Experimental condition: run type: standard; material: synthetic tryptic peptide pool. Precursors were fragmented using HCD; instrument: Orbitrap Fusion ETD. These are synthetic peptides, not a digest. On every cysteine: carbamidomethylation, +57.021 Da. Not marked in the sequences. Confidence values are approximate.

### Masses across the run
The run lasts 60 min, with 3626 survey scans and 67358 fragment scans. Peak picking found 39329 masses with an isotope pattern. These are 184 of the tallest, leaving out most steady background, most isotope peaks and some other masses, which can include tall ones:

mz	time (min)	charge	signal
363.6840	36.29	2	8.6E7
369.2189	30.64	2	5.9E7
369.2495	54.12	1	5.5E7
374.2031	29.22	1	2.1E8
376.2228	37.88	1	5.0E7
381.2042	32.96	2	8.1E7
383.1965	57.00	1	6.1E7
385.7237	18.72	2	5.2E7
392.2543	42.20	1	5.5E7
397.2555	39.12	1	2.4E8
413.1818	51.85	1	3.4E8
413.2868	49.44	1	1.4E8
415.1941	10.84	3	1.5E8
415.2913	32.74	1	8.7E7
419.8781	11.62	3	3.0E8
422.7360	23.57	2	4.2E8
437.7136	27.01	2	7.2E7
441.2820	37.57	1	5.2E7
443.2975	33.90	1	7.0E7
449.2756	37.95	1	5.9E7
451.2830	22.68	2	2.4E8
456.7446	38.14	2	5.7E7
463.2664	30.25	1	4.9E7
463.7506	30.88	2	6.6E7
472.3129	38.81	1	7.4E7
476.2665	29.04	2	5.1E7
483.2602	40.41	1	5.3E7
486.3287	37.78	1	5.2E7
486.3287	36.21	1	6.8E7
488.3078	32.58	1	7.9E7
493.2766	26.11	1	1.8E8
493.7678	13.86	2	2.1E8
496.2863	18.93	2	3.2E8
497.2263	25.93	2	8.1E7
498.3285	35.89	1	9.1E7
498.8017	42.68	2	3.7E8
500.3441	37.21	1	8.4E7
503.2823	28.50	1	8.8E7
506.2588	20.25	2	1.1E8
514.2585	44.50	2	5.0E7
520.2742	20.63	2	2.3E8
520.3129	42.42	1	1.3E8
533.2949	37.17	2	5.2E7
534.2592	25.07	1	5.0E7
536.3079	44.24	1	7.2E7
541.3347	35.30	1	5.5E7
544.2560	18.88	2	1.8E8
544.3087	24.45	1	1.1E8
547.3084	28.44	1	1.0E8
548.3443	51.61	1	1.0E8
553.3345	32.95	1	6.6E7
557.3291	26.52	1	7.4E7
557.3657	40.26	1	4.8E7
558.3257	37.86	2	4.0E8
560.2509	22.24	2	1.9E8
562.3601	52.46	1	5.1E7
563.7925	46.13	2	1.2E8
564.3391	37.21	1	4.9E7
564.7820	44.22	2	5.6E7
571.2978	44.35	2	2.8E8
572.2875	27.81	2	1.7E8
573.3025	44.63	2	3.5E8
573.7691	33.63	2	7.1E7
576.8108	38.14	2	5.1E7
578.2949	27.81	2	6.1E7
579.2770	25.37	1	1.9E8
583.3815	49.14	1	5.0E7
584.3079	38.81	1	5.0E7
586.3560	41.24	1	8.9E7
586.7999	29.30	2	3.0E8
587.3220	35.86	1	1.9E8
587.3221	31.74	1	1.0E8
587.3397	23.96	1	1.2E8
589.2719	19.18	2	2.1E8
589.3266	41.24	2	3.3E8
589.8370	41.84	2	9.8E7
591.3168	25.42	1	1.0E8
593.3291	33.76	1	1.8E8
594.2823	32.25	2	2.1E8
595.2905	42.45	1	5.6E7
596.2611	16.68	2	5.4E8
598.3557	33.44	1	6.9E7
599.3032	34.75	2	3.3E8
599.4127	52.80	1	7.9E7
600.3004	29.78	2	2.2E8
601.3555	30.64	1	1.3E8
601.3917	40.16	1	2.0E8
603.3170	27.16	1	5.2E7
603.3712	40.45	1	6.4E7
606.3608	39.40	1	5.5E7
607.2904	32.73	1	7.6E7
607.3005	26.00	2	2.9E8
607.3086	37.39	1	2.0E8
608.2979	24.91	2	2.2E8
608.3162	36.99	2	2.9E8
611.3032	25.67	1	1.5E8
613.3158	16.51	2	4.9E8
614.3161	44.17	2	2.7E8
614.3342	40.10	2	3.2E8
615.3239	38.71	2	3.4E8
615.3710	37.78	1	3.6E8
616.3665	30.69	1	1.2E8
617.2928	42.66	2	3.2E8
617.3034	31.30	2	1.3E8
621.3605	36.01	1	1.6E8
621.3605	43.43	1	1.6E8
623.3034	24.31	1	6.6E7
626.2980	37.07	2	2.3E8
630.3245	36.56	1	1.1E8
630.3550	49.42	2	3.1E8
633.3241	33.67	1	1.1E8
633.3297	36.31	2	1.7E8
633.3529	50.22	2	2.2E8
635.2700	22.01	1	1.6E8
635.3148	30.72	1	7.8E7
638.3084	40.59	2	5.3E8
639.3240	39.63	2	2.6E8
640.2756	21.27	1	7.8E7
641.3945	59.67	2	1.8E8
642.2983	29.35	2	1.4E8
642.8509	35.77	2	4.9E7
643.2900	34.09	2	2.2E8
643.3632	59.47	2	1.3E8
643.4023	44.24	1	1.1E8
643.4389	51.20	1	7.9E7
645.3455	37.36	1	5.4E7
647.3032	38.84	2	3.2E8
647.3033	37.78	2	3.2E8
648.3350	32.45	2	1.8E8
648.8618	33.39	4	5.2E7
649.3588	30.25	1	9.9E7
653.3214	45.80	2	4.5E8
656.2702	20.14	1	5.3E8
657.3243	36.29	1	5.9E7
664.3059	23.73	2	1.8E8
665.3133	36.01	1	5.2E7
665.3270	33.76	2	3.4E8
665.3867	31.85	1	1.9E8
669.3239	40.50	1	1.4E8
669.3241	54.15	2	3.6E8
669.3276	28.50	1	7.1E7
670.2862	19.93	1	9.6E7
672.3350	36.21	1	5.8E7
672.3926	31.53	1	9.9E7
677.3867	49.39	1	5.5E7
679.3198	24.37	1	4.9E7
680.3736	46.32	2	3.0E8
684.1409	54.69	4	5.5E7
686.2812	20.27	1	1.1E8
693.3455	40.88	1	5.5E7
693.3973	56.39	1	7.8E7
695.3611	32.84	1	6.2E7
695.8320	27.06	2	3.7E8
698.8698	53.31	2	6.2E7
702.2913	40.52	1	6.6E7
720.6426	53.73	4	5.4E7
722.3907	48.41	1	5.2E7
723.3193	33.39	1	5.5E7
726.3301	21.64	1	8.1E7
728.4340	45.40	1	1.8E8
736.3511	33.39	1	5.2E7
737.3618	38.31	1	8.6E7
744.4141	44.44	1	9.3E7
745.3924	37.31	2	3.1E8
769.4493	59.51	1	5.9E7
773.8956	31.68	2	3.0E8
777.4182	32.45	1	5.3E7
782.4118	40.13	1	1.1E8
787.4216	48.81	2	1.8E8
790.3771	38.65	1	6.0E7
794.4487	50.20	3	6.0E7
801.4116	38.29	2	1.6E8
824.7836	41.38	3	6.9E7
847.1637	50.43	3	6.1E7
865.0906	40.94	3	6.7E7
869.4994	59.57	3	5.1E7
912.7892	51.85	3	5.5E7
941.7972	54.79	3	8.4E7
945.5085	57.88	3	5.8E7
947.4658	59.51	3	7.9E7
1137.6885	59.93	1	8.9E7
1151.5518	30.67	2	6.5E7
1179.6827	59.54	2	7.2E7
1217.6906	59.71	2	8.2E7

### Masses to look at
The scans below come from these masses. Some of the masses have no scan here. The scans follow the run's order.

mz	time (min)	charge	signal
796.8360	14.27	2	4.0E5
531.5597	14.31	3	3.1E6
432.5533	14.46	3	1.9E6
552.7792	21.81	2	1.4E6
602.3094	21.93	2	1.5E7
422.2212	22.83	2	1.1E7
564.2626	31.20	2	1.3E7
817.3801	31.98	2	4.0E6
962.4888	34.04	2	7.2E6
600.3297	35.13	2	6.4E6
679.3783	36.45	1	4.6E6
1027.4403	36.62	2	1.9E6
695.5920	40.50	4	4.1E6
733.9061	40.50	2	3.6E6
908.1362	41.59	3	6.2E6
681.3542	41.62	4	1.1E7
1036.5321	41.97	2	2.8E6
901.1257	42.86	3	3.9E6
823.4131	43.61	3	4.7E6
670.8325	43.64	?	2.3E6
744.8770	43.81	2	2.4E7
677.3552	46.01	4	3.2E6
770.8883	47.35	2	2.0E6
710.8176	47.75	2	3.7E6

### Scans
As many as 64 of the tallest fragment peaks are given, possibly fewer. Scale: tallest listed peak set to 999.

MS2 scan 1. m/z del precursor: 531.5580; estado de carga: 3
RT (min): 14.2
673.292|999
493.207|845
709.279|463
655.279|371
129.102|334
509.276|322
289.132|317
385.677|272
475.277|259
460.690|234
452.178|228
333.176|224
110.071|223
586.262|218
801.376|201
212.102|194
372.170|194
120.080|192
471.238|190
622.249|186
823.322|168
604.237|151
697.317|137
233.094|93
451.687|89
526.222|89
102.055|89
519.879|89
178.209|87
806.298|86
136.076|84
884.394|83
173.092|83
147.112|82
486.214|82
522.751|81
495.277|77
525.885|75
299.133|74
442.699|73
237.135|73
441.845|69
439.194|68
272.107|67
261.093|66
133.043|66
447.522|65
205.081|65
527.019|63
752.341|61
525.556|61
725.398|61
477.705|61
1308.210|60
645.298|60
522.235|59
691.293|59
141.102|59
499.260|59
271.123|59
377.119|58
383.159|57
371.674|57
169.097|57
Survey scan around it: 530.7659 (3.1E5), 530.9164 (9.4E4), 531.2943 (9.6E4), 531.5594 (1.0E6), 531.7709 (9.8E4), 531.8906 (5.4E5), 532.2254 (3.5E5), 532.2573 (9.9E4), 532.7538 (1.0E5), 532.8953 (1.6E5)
Candidate: FSHVDSPNSECKGE (confident, 99%)
Explained peaks:
102.055  E immonium
110.071  H immonium
120.080  F immonium
133.043  C(cam) immonium
205.081  y2
212.102  internal PN
237.135  internal HV
289.132  internal CK
299.133  internal SPN
333.176  y3
372.170  b3
385.677  b7++
439.194  internal SHVD
442.699  b8++
451.687  y8-H2O++
452.178  y8-NH3++
460.690  y8++
471.238  b4
477.705  b9-NH3++
486.214  b9++
493.207  y4
525.556  precursor-H2O+++
525.885  precursor-NH3+++
526.222  precursor-NH3+++ isotope
586.262  b5
604.237  y5-H2O
622.249  y5
645.298  a6
655.279  b6-H2O
673.292  b6
709.279  y6
752.341  b7-H2O
806.298  y7-NH3
823.322  y7
884.394  b8

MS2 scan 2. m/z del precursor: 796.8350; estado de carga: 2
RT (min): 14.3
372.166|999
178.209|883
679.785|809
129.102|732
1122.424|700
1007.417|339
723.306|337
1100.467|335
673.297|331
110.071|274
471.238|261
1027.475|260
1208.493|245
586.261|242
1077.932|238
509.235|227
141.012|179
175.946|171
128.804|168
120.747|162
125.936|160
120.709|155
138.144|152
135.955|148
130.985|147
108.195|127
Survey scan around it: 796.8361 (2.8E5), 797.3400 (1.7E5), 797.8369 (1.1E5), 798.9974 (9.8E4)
The same neutral mass as scan 1, in a different charge state and at about the same time. The peaks in common include scan 1's b3, b4, b5 and b6.
Candidate: FSHVDSPNSECKGE (confident, 99%)
Explained peaks:
110.071  H immonium
372.166  b3
471.238  b4
586.261  b5
673.297  b6
679.785  y12++
723.306  b13++
1007.417  y9
1100.467  b10
1122.424  y10

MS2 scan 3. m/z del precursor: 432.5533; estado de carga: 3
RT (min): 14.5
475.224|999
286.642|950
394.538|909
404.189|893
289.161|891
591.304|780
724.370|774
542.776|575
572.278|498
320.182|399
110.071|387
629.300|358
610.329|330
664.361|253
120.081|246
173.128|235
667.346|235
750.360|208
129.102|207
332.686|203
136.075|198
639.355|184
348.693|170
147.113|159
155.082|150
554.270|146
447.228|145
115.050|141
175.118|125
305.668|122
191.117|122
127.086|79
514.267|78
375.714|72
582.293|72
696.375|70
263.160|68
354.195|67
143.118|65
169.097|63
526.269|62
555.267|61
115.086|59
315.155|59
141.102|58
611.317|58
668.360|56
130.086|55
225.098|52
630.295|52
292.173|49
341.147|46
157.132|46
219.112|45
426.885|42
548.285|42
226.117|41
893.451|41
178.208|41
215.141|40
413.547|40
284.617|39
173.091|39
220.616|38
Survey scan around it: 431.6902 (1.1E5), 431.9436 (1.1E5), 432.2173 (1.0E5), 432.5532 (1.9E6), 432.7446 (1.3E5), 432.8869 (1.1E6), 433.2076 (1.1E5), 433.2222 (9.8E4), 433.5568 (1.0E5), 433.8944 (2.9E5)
Candidate: GGPGRELGPADGGR (confident, 99%)
Explained peaks:
115.050  b2
127.086  internal GP-CO
141.102  internal PA-CO
155.082  internal GP
169.097  internal PA
175.118  y1
226.117  internal GPA
286.642  y6++
289.161  y3
315.155  y7++
341.147  internal GPAD
394.538  y12+++
404.189  y4
413.547  y13+++
475.224  y5
514.267  y10++
526.269  a6
542.776  y11++
554.270  b6
555.267  b6 isotope
572.278  y6
582.293  y12-H2O++
591.304  y12++
610.329  internal PGRELG
629.300  y7
630.295  y7 isotope
639.355  a7
667.346  b7
668.360  b7 isotope
696.375  a8
724.370  b8

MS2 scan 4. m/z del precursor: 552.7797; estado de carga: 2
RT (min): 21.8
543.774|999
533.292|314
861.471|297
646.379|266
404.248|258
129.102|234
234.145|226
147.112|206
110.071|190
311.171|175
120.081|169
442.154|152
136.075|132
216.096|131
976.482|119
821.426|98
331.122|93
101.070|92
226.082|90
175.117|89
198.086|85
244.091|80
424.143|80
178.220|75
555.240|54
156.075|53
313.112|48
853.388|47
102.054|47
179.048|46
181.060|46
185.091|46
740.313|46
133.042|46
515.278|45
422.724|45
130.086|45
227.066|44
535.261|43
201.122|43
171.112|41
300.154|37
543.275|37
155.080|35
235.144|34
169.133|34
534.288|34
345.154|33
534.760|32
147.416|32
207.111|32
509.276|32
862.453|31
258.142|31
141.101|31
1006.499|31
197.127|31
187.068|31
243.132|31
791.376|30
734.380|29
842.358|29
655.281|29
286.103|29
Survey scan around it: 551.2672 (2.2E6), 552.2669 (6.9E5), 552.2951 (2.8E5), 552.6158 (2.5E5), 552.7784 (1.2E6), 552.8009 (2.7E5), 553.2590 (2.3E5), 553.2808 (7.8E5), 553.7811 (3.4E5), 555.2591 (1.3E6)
Candidate: QDSQLEGLSK (confident, 99%)
Explained peaks:
101.070  a1
102.054  E immonium
129.102  y1-H2O
130.086  y1-NH3
147.112  y1
171.112  internal GL
187.068  internal EG
201.122  internal LS
216.096  a2
226.082  b2-H2O
227.066  b2-NH3
234.145  y2
235.144  y2 isotope
243.132  internal LE
244.091  b2
258.142  y5-H2O++
300.154  internal LEG
313.112  b3-H2O
331.122  b3
404.248  y4
422.724  y8-NH3++
442.154  b4-NH3
515.278  y5-H2O
533.292  y5
534.288  y5 isotope
543.774  precursor-H2O++
555.240  b5-NH3
646.379  y6
740.313  b7-H2O
853.388  b8-H2O
861.471  y8
976.482  y9

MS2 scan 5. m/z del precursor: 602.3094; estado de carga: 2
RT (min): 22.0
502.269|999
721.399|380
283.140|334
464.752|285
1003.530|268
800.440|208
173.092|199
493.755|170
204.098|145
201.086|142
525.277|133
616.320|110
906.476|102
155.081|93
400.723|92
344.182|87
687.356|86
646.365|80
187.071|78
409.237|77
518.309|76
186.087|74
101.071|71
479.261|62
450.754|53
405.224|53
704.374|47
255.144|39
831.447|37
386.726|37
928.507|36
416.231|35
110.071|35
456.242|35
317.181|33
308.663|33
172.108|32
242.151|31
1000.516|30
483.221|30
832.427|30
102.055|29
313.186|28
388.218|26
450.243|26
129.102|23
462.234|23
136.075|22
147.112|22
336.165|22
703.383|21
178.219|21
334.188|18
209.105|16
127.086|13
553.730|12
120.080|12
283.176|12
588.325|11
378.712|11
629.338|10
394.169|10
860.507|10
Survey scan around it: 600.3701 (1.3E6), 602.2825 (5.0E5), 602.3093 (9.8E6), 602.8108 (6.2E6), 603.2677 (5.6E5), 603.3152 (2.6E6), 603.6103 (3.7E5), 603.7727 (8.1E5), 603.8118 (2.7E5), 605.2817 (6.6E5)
Candidate: AEPGQPVHALQG (confident, 99%)
Explained peaks:
101.071  Q immonium
102.055  E immonium
110.071  H immonium
127.086  internal PG-CO
155.081  internal PG
173.092  a2
186.087  y2-H2O
187.071  y2-NH3
201.086  b2
204.098  y2
209.105  internal HA
242.151  internal LQ
283.140  internal PGQ
313.186  internal ALQ
317.181  y3
334.188  internal PVH
388.218  y4
405.224  internal PVHA
450.243  internal HALQ
479.261  internal PGQPV
483.221  b5
493.755  y10-NH3++
502.269  y10++
518.309  internal PVHAL
525.277  y5
616.320  internal PGQPVH
646.365  internal PVHALQ
704.374  y7-NH3
721.399  y7
832.427  y8-NH3
906.476  y9
1000.516  b10
1003.530  y10

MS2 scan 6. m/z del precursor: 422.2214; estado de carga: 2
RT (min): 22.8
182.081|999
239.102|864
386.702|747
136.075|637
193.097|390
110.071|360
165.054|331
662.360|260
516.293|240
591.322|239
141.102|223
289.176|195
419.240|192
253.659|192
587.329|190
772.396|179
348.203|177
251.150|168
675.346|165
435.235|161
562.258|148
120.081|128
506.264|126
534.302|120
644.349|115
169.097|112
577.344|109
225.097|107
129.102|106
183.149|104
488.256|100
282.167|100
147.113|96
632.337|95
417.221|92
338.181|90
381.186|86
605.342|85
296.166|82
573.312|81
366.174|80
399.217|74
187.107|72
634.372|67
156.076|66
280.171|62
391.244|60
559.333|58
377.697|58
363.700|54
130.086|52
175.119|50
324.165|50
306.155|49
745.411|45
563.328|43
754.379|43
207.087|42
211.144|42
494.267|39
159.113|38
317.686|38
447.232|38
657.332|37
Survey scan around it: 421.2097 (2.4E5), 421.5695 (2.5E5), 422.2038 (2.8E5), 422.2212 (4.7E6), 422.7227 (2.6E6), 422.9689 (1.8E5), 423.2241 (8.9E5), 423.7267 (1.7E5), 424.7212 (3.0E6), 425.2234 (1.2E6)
Candidate: APLHSVGY (confident, 99%)
Explained peaks:
110.071  H immonium
136.075  Y immonium
141.102  a2
159.113  internal SV-CO
169.097  b2
182.081  y1
183.149  internal PL-CO
187.107  internal SV
207.087  internal HS-H2O
211.144  internal PL
225.097  internal HS
239.102  y2
251.150  internal LH
306.155  internal HSV-H2O
324.165  internal HSV
338.181  internal LHS
348.203  internal PLH
377.697  y7-H2O++
381.186  internal HSVG
386.702  y7++
391.244  a4
419.240  b4
435.235  internal PLHS
488.256  b5-H2O
506.264  b5
534.302  internal PLHSV
562.258  y5
577.344  a6
587.329  b6-H2O
591.322  internal PLHSVG
605.342  b6
634.372  a7
644.349  b7-H2O
657.332  y6-H2O
662.360  b7
675.346  y6
754.379  y7-H2O
772.396  y7

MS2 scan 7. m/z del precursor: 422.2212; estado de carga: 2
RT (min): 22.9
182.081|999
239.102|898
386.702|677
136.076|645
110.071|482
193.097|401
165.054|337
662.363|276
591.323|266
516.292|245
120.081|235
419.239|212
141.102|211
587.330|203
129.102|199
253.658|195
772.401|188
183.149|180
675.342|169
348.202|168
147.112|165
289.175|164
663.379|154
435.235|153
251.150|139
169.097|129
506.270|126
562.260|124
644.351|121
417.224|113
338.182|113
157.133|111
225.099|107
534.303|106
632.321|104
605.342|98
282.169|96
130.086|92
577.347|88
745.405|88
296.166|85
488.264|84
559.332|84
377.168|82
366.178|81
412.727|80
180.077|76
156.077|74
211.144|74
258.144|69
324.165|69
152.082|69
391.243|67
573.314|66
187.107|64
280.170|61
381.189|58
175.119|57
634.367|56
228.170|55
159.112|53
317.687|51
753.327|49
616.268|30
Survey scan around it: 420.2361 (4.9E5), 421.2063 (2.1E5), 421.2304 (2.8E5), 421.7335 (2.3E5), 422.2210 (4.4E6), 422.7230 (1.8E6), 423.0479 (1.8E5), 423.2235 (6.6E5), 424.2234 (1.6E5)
The same precursor as scan 6 and at about the same time. Shared peaks include scan 6's b6, b7, y1, y2, y5, y6, y7 and y7++.
Candidate: APLHSVGY (confident, 99%)
Explained peaks:
110.071  H immonium
136.076  Y immonium
141.102  a2
159.112  internal SV-CO
169.097  b2
182.081  y1
183.149  internal PL-CO
187.107  internal SV
211.144  internal PL
225.099  internal HS
239.102  y2
251.150  internal LH
324.165  internal HSV
338.182  internal LHS
348.202  internal PLH
381.189  internal HSVG
386.702  y7++
391.243  a4
419.239  b4
435.235  internal PLHS
488.264  b5-H2O
506.270  b5
534.303  internal PLHSV
562.260  y5
577.347  a6
587.330  b6-H2O
591.323  internal PLHSVG
605.342  b6
634.367  a7
644.351  b7-H2O
662.363  b7
675.342  y6
772.401  y7

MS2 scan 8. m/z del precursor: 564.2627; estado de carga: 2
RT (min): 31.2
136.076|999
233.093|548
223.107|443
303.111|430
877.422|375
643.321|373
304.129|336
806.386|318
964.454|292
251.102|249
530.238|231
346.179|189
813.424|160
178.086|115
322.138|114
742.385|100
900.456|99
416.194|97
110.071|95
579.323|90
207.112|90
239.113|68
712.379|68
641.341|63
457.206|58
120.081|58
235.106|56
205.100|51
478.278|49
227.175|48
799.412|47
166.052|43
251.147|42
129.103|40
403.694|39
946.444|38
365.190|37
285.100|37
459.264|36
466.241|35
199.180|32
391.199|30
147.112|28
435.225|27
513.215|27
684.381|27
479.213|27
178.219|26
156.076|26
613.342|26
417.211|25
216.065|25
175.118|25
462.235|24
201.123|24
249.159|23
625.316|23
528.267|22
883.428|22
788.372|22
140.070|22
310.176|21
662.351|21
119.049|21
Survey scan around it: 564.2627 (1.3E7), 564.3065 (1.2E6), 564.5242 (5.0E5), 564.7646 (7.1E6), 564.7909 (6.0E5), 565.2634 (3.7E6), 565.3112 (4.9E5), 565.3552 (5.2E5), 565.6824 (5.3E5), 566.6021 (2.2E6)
Candidate: YSAYLNIHM[Oxidation] (confident, 99%)
Explained peaks:
110.071  H immonium
136.076  Y immonium
166.052  y1
207.112  internal AY-CO
223.107  a2
233.093  b2-H2O
235.106  internal AY
239.113  y2-CH4SO
251.102  b2
251.147  internal IH
285.100  y2-H2O
303.111  y2
304.129  b3-H2O
322.138  b3
365.190  internal NIH
391.199  internal YLN
403.694  y6++
416.194  y3
435.225  internal SAYL
462.235  internal AYLN
466.241  y4-CH4SO
478.278  internal LNIH
513.215  y4-NH3
530.238  y4
579.323  y5-CH4SO
643.321  y5
742.385  y6-CH4SO
806.386  y6
813.424  y7-CH4SO
877.422  y7
900.456  y8-CH4SO
946.444  y8-H2O
964.454  y8

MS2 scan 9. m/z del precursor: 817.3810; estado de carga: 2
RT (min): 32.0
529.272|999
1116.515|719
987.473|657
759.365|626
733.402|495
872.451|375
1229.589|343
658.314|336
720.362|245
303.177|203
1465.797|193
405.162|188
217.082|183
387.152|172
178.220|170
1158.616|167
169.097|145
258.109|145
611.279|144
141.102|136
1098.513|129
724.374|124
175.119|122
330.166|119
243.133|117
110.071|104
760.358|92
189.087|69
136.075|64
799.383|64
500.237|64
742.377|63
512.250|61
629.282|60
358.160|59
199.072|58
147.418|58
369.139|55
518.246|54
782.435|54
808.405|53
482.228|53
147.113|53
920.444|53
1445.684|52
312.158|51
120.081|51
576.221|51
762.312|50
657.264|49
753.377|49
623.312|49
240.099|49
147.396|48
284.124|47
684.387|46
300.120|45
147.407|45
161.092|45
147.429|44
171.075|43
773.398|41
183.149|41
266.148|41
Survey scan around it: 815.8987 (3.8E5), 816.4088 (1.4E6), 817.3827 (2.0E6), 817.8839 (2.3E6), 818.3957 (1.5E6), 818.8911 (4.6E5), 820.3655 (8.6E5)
Candidate: STSELEDLTEPEQR (confident, 99%)
Explained peaks:
161.092  a2
171.075  b2-H2O
175.119  y1
189.087  b2
199.072  internal SE-H2O
217.082  internal SE
243.133  internal EL
258.109  b3-H2O
303.177  y2
312.158  internal SEL-H2O
330.166  internal SEL
358.160  internal LED
387.152  b4-H2O
405.162  b4
500.237  b5-H2O
512.250  y4-NH3
518.246  b5
529.272  y4
629.282  b6-H2O
658.314  y5
759.365  y6
760.358  y6 isotope
762.312  b7
872.451  y7
987.473  y8
1098.513  y9-H2O
1116.515  y9
1229.589  y10
1445.684  y12

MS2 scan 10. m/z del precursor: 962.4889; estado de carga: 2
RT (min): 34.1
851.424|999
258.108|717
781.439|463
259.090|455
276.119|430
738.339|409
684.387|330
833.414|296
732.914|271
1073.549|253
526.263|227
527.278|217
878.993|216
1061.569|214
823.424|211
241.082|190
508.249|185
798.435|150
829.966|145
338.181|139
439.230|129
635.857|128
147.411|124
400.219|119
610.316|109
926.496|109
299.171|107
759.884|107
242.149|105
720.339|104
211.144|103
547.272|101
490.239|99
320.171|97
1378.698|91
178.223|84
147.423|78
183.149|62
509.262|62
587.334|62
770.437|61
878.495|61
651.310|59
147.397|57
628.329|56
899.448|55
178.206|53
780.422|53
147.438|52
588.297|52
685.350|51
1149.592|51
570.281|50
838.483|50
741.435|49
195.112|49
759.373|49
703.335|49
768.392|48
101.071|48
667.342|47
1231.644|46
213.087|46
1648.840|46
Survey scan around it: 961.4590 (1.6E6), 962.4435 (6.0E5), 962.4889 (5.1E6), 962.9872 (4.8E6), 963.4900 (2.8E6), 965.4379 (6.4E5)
Candidate: ISHTSPDIPLSTQTGIQE (confident, 99%)
Explained peaks:
101.071  Q immonium
183.149  internal IP-CO
211.144  internal IP
213.087  internal PD
242.149  internal IQ
258.108  y2-H2O
259.090  y2-NH3
276.119  y2
299.171  internal GIQ
320.171  b3-H2O
338.181  b3
400.219  internal QTGI
439.230  b4
508.249  b5-H2O
526.263  b5
527.278  internal PLSTQ
547.272  y5
628.329  internal PLSTQT
720.339  b7-H2O
738.339  b7
759.884  b15-NH3++
768.392  b15++
823.424  a8
833.414  b8-H2O
851.424  b8
1061.569  b10
1073.549  y10
1231.644  b12-H2O
1648.840  b16

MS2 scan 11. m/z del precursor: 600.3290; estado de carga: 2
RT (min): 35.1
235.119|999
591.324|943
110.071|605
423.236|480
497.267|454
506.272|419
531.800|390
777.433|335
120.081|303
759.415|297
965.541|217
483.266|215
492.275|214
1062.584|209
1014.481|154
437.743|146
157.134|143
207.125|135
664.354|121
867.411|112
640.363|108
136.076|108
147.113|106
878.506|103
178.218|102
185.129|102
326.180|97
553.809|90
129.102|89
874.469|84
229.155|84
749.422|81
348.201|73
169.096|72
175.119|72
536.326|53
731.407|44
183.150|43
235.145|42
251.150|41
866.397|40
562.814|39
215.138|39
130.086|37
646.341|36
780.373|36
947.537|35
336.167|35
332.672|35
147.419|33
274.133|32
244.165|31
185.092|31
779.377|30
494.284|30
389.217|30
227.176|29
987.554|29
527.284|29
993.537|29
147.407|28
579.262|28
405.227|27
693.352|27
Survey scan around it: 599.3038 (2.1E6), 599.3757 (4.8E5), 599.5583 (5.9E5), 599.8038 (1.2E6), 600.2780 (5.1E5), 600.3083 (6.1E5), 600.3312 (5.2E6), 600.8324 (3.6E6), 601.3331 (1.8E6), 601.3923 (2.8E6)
Candidate: HPSTLQLPHLG (confident, 99%)
Explained peaks:
110.071  H immonium
185.092  internal PS
207.125  a2
215.138  internal TL
235.119  b2
251.150  internal HL
326.180  y3
332.672  b6++
348.201  internal LPH
389.217  b7++
405.227  y4-H2O
423.236  y4
437.743  b8++
483.266  y9++
497.267  b9-H2O++
506.272  b9++
527.284  internal PSTLQ
531.800  y10++
536.326  y5
553.809  b10-H2O++
562.814  b10++
591.324  precursor-H2O++
640.363  internal PSTLQL
646.341  b6-H2O
664.354  b6
749.422  a7
759.415  b7-H2O
777.433  b7
874.469  b8
878.506  y8
947.537  y9-H2O
965.541  y9
993.537  b9-H2O
1062.584  y10

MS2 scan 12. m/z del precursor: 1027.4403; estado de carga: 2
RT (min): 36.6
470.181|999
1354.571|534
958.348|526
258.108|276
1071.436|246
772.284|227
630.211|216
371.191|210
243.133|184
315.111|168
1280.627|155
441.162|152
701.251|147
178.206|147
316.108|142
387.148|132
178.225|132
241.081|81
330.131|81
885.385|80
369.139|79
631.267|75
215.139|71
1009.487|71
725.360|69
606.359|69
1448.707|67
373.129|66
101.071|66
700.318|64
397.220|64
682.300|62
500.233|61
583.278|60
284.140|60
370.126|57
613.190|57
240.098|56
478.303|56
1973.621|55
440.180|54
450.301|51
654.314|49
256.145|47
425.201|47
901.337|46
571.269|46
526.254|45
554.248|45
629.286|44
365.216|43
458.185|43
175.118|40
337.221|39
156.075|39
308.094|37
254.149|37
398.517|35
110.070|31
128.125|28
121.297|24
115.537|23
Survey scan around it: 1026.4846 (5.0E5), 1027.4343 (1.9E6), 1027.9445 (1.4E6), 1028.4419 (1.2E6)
Candidate: LEQEEAPWIGEAACPGCH (confident, 99%)
Explained peaks:
101.071  Q immonium
110.070  H immonium
156.075  y1
215.139  a2
240.098  internal EQ-H2O
243.133  b2
256.145  internal PW-CO
258.108  internal EQ
284.140  internal PW
315.111  internal CPG
316.108  y2
330.131  internal EEA
369.139  internal EQE-H2O
371.191  b3
373.129  y3
387.148  internal EQE
397.220  internal PWI
458.185  internal QEEA
470.181  y4
500.233  b4
629.286  b5
630.211  y5
654.314  internal PWIGEA
682.300  b6-H2O
700.318  b6
701.251  y6
772.284  y7
901.337  y8
958.348  y9
1071.436  y10
1354.571  y12

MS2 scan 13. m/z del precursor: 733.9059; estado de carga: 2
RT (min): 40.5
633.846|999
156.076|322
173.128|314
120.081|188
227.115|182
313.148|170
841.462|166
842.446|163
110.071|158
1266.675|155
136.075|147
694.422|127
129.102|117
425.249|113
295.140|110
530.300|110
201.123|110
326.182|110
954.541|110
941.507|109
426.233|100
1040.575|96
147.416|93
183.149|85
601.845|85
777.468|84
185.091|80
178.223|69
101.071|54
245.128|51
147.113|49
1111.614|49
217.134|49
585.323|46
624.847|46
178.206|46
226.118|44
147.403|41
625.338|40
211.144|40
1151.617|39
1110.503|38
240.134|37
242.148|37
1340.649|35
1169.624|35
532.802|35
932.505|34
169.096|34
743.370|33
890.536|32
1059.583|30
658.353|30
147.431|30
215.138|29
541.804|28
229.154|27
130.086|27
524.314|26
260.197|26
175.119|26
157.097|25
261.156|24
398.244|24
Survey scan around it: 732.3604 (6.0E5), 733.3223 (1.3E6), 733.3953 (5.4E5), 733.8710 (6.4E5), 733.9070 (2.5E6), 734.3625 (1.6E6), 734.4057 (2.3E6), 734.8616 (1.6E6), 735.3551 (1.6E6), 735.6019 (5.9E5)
Candidate: TVPSQIM[Oxidation]GLVVVAH (confident, 99%)
Explained peaks:
101.071  Q immonium
110.071  H immonium
156.076  y1
157.097  internal PS-CO
173.128  a2
185.091  internal PS
201.123  b2
227.115  y2
242.148  internal QI
295.140  internal PSQ-H2O
313.148  internal PSQ
326.182  y3
425.249  y4
426.233  internal PSQI
524.314  y5
541.804  y10++
585.323  y11++
601.845  y12-CH4SO++
624.847  y12-H2O++
625.338  y12-NH3++
633.846  y12++
694.422  y7
777.468  y8-CH4SO
841.462  y8
890.536  y9-CH4SO
954.541  y9
1151.617  y11-H2O
1169.624  y11
1266.675  y12

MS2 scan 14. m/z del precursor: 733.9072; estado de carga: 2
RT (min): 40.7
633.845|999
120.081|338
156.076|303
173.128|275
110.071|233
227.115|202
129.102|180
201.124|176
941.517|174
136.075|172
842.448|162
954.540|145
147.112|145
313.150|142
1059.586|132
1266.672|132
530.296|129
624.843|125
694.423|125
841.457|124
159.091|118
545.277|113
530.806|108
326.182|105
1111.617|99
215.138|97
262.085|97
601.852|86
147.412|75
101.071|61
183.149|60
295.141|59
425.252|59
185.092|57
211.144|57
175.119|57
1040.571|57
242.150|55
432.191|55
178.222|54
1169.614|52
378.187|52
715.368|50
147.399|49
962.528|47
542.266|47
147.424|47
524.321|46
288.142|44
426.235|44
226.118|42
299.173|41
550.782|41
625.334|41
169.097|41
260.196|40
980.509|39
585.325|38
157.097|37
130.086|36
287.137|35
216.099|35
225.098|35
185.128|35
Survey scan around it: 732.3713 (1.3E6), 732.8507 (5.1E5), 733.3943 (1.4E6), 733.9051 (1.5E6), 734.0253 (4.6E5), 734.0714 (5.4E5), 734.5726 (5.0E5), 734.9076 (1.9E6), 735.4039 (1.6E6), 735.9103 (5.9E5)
Same precursor as scan 13 and at about the same time. Recurring here: scan 13's y5, y7, y8, y9, y11, y11++, y12 and y12++.
Candidate: TVPSQIM[Oxidation]GLVVVAH (confident, 99%)
Explained peaks:
101.071  Q immonium
110.071  H immonium
156.076  y1
157.097  internal PS-CO
173.128  a2
185.092  internal PS
201.124  b2
216.099  internal SQ
227.115  y2
242.150  internal QI
295.141  internal PSQ-H2O
313.150  internal PSQ
326.182  y3
425.252  y4
426.235  internal PSQI
524.321  y5
585.325  y11++
601.852  y12-CH4SO++
624.843  y12-H2O++
625.334  y12-NH3++
633.845  y12++
694.423  y7
841.457  y8
954.540  y9
1169.614  y11
1266.672  y12

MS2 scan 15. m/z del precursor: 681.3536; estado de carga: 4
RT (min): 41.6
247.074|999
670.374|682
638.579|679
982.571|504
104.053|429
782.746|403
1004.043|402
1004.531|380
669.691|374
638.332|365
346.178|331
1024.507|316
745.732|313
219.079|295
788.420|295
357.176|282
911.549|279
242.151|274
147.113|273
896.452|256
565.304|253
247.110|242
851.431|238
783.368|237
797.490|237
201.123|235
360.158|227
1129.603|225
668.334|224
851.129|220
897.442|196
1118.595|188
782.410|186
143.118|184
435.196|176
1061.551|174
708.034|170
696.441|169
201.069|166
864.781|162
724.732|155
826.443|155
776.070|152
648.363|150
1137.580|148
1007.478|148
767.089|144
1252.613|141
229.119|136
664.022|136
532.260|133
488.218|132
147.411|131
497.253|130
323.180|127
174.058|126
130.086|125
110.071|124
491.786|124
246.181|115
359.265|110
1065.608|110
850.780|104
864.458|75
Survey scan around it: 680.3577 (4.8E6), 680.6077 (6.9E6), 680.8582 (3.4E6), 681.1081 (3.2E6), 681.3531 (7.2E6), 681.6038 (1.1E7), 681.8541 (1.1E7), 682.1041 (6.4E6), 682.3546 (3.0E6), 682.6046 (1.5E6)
Candidate: MDIQLDPARDDLPLM[Oxidation]ANTSHILVK (confident, 99%)
Explained peaks:
104.053  M immonium
110.071  H immonium
130.086  y1-NH3
147.113  y1
201.123  internal DI-CO
219.079  a2
229.119  internal DI
242.151  internal IQ
246.181  y2
247.074  b2
357.176  internal DIQ
359.265  y3
360.158  b3
488.218  b4
491.786  y9++
565.304  y10++
668.334  internal PARDDL
669.691  y18+++
670.374  y12++
696.441  y6
708.034  y19+++
745.732  y20+++
788.420  y21+++
797.490  y7
864.458  y23+++
864.781  y23+++ isotope
897.442  b16-H2O++
982.571  y9
1004.043  y18++
1004.531  y18++ isotope
1061.551  y19++
1065.608  y10-CH4SO
1129.603  y10

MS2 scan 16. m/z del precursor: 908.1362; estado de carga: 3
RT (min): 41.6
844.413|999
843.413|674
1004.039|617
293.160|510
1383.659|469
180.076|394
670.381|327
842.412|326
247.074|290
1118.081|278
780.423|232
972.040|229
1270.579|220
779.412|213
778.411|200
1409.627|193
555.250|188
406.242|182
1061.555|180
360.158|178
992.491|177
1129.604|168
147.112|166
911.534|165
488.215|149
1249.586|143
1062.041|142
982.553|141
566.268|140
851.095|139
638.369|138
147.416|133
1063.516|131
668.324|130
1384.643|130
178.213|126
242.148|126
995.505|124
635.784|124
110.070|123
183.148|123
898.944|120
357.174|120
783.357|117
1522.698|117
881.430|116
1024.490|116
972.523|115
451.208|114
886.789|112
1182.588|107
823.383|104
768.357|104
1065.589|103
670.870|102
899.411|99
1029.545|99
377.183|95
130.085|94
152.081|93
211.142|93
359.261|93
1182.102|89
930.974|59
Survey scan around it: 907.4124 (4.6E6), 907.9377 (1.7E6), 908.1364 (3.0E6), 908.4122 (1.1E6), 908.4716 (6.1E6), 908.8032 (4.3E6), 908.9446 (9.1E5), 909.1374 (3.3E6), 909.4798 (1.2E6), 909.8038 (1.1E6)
The same neutral mass as scan 15, at another charge and at about the same time. The peaks in common include scan 15's b4, y1, y3, y9, y10, y12++, y18++ and y19++.
Candidate: MDIQLDPARDDLPLM[Oxidation]ANTSHILVK (confident, 99%)
Explained peaks:
110.070  H immonium
130.085  y1-NH3
147.112  y1
247.074  b2
357.174  internal DIQ
359.261  y3
360.158  b3
488.215  b4
555.250  internal PARDD
635.784  b11++
638.369  y12-CH4SO++
670.381  y12++
886.789  precursor-CH4SO+++
911.534  y8
972.040  y18-CH4SO++
982.553  y9
995.505  y18-NH3++
1004.039  y18++
1029.545  y19-CH4SO++
1061.555  y19++
1062.041  y19++ isotope
1118.081  y20++
1129.604  y10
1182.102  y21++
1182.588  b21++
1270.579  b11
1383.659  b12
1384.643  b12 isotope

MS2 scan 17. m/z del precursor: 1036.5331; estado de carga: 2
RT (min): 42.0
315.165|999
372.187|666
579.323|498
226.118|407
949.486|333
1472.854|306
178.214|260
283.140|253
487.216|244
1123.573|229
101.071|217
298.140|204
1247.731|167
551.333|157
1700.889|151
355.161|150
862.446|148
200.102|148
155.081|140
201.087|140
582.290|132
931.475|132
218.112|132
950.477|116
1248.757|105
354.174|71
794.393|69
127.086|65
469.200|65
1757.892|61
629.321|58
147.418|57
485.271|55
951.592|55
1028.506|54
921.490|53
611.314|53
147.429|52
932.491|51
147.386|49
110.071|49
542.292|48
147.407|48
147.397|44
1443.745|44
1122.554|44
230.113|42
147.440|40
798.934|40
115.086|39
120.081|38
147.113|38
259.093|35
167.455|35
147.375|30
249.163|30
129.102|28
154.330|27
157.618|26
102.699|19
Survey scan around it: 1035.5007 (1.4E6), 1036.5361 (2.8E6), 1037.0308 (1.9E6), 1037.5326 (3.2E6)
Candidate: GASLLHPWSPPTQASGLGPQA (fairly confident, 90%)
Explained peaks:
101.071  a2
110.071  H immonium
127.086  internal GP-CO
155.081  internal GP
200.102  y2-H2O
201.087  y2-NH3
218.112  y2
226.118  internal PQ
230.113  internal TQ
283.140  internal GPQ
298.140  y3-NH3
315.165  y3
354.174  y4-H2O
355.161  y4-NH3
372.187  y4
485.271  y5
542.292  y6
551.333  a6
579.323  b6
582.290  internal PPTQAS
611.314  y7-H2O
629.321  y7
794.393  b16++
921.490  a9
931.475  b9-H2O
932.491  b9-H2O isotope
949.486  b9
950.477  b9 isotope
1123.573  y12
1443.745  b14
1757.892  b18

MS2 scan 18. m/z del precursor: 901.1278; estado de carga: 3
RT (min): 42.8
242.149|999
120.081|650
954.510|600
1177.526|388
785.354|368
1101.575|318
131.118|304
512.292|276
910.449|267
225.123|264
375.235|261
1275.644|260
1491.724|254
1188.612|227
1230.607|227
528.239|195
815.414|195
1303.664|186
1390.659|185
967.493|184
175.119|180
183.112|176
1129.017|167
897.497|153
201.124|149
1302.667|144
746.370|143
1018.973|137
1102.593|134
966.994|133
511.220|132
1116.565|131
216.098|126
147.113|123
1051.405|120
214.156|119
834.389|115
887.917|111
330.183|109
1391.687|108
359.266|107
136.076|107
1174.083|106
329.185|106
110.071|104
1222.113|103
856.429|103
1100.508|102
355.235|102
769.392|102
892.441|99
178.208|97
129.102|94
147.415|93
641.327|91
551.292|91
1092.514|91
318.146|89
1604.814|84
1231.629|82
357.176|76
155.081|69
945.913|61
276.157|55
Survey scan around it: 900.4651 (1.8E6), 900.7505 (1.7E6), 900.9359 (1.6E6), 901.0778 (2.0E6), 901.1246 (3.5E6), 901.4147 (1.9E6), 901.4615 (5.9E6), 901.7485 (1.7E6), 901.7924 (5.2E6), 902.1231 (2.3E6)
Candidate: LQLDGNQITNLTDSSFGGTNLHSLR (fairly confident, 90%)
Explained peaks:
110.071  H immonium
120.081  F immonium
175.119  y1
183.112  internal SL-H2O
201.124  internal SL
214.156  a2
216.098  internal TN
225.123  b2-NH3
242.149  b2
329.185  internal ITN
355.235  b3
357.176  internal QLD
375.235  y3
512.292  y4
551.292  y10++
641.327  b6
746.370  y14++
769.392  b7
897.497  y8
910.449  y17++
954.510  y9
966.994  y18++
967.493  y18++ isotope
1101.575  y10
1102.593  y10 isotope
1116.565  y21++
1174.083  y22++
1188.612  y11
1222.113  y23-NH3++
1230.607  y23++
1275.644  y12
1390.659  y13
1491.724  y14
1604.814  y15

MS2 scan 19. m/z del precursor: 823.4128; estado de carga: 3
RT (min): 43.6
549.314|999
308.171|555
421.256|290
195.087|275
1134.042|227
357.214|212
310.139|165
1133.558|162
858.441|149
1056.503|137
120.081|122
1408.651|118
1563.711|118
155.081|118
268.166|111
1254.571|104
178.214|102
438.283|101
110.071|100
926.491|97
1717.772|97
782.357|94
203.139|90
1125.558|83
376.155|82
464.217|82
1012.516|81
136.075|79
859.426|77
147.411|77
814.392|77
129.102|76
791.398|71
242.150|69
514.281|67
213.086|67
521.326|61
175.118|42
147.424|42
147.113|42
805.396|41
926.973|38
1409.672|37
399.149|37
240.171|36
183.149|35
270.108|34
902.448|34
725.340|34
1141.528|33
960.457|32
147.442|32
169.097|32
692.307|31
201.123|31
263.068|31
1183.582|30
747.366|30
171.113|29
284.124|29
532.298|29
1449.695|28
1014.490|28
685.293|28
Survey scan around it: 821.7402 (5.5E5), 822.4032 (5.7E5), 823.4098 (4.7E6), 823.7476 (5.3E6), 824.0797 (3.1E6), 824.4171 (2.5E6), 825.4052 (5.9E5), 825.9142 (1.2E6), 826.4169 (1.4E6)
Candidate: GHLLQPPDPGLTSNFGHLDDPGLA (fairly confident, 90%)
Explained peaks:
110.071  H immonium
120.081  F immonium
155.081  internal PG
171.113  internal GL
195.087  b2
203.139  y2
213.086  internal PD
242.150  y3-H2O
268.166  internal PGL
270.108  internal DPG
308.171  b3
310.139  internal PPD
357.214  y4
421.256  b4
464.217  internal PPDPG
521.326  a5
549.314  b5
858.441  b8
960.457  y19++
1012.516  b10
1056.503  b20++
1133.558  b22++
1134.042  b22++ isotope

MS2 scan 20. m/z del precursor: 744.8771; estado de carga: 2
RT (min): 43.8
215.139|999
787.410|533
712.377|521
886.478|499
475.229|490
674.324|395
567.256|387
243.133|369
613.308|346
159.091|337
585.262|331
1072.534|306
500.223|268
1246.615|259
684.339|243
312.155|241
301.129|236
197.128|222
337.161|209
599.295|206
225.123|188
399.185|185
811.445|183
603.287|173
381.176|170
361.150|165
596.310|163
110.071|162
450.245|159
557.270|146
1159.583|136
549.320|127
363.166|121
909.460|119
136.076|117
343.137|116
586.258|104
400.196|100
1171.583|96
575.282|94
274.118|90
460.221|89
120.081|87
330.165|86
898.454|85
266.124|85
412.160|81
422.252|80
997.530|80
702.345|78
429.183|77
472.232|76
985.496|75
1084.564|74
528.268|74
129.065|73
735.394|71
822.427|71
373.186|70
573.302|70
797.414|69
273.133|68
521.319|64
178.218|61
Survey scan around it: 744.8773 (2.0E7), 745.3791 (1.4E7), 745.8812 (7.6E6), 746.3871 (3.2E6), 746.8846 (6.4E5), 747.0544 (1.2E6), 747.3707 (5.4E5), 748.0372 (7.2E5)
Candidate: ELSSWVLAQHYVG (confident, 99%)
Explained peaks:
110.071  H immonium
136.076  Y immonium
159.091  W immonium
215.139  a2
225.123  b2-H2O
243.133  b2
266.124  internal QH
273.133  internal HY-CO
274.118  internal SW
301.129  internal HY
312.155  b3-H2O
330.165  b3
337.161  internal AQH
343.137  internal SSW-H2O
361.150  internal SSW
373.186  internal SWV
399.185  b4-H2O
400.196  internal HYV
429.183  internal QHY
450.245  internal LAQH
460.221  internal SSWV
475.229  y4
500.223  internal AQHY
528.268  y9-NH3++
585.262  b5-H2O
586.258  y5-NH3
674.324  y6
684.339  b6-H2O
702.345  b6
787.410  y7
797.414  b7-H2O
1159.583  y10
1246.615  y11

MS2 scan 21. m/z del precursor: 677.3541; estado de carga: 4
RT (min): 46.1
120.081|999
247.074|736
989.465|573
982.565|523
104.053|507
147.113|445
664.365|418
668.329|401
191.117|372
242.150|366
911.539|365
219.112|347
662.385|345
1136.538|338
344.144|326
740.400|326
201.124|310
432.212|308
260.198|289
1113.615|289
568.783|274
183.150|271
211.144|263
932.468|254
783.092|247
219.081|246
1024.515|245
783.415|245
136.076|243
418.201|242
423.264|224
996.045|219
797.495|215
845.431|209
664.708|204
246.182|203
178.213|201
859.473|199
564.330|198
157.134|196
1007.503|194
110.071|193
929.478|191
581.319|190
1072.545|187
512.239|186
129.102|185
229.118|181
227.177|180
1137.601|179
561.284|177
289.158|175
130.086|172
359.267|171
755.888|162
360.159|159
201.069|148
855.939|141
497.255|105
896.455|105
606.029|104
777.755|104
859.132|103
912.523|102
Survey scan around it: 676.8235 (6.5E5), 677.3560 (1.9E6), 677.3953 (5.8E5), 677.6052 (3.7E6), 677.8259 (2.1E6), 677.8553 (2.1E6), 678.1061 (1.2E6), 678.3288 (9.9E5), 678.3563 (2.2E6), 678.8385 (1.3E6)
Against scan 15, this peptide measures about 16.00 Da lighter. Shared peaks include that scan's b2, b3, y1, y2, y3, y7 and y9. Moved by the same mass, divided by the ion's charge: that scan's y10 to 1113.615, y12++ to 662.385, y18++ to 996.045, y18+++ to 664.365, y20+++ to 740.400.
Candidate: MDIQLDPARDDLPLMANTSHILVK (confident, 99%)
Explained peaks:
104.053  M immonium
110.071  H immonium
129.102  y1-H2O
130.086  y1-NH3
147.113  y1
219.081  a2
246.182  y2
247.074  b2
344.144  internal DDL
359.267  y3
360.159  b3
662.385  y12++
664.365  y18+++
664.708  y18+++ isotope
740.400  y20+++
783.092  y21+++
783.415  y21+++ isotope
797.495  y7
859.132  y23+++
859.473  y23+++ isotope
911.539  y8
982.565  y9
996.045  y18++
1113.615  y10

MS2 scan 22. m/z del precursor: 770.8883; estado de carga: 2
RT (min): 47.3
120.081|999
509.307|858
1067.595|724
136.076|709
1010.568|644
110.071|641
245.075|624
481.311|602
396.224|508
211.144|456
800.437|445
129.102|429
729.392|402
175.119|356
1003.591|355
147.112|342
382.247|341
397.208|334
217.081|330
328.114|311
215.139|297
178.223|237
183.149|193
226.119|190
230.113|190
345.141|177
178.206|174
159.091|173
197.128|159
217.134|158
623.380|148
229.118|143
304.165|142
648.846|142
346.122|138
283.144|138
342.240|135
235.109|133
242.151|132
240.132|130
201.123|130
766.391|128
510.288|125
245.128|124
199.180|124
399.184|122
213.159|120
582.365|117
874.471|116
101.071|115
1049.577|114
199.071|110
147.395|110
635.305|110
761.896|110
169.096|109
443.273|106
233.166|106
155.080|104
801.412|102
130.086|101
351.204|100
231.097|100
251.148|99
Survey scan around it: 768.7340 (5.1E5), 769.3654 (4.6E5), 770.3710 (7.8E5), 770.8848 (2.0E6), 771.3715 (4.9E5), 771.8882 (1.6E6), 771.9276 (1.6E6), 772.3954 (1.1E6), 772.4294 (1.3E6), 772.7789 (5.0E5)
Candidate: DETQGPLAM[Oxidation]TVHLL (confident, 99%)
Explained peaks:
101.071  Q immonium
110.071  H immonium
217.081  a2
245.075  b2
283.144  internal QGP
328.114  b3-H2O
346.122  b3
382.247  y3
396.224  internal QGPL
481.311  y4
582.365  y5
648.846  y12++
729.392  y6
761.896  precursor-H2O++
800.437  y7
1003.591  y10-CH4SO
1010.568  y9
1049.577  y10-H2O
1067.595  y10

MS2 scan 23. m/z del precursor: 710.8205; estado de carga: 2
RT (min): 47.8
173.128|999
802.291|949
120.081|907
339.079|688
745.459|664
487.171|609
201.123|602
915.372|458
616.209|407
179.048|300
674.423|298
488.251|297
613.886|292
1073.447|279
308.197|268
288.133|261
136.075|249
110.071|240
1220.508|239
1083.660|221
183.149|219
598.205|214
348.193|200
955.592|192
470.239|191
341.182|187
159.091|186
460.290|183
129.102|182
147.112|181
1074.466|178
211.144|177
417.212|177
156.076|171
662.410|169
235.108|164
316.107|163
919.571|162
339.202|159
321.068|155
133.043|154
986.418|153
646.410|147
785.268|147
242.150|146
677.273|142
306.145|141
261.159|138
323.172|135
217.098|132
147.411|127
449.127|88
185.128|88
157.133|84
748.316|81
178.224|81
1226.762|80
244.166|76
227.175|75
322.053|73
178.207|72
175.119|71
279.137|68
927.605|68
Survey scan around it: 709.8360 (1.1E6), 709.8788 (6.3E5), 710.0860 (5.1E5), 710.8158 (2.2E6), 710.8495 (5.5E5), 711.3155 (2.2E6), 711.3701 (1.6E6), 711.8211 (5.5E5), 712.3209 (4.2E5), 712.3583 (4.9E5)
Candidate: SIFSAIWEGNCH (confident, 99%)
Explained peaks:
110.071  H immonium
120.081  F immonium
133.043  C(cam) immonium
156.076  y1
157.133  internal AI-CO
159.091  W immonium
173.128  a2
185.128  internal AI
201.123  b2
217.098  internal FS-H2O
235.108  internal FS
261.159  internal IF
288.133  internal FSA-H2O
306.145  internal FSA
316.107  y2
348.193  b3
417.212  b4-H2O
487.171  y4
488.251  b5-H2O
598.205  y5-H2O
616.209  y5
785.268  y6-NH3
802.291  y6
915.372  y7
986.418  y8
1073.447  y9
1074.466  y9 isotope
1220.508  y10

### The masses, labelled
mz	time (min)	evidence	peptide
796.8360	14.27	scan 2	FSHVDSPNSECKGE
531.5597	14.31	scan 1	FSHVDSPNSECKGE
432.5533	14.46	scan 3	GGPGRELGPADGGR
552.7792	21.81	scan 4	QDSQLEGLSK
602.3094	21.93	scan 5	AEPGQPVHALQG
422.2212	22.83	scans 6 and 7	APLHSVGY
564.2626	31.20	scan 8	YSAYLNIHM[Oxidation]
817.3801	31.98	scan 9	STSELEDLTEPEQR
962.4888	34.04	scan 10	ISHTSPDIPLSTQTGIQE
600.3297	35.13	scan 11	HPSTLQLPHLG
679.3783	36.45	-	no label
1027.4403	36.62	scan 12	LEQEEAPWIGEAACPGCH
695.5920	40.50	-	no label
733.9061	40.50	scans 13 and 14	TVPSQIM[Oxidation]GLVVVAH
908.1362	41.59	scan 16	MDIQLDPARDDLPLM[Oxidation]ANTSHILVK
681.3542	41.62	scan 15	MDIQLDPARDDLPLM[Oxidation]ANTSHILVK
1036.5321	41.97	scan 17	GASLLHPWSPPTQASGLGPQA
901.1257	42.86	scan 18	LQLDGNQITNLTDSSFGGTNLHSLR
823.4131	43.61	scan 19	GHLLQPPDPGLTSNFGHLDDPGLA
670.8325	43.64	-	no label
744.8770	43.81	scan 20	ELSSWVLAQHYVG
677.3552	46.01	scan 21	MDIQLDPARDDLPLMANTSHILVK
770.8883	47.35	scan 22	DETQGPLAM[Oxidation]TVHLL
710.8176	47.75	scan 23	SIFSAIWEGNCH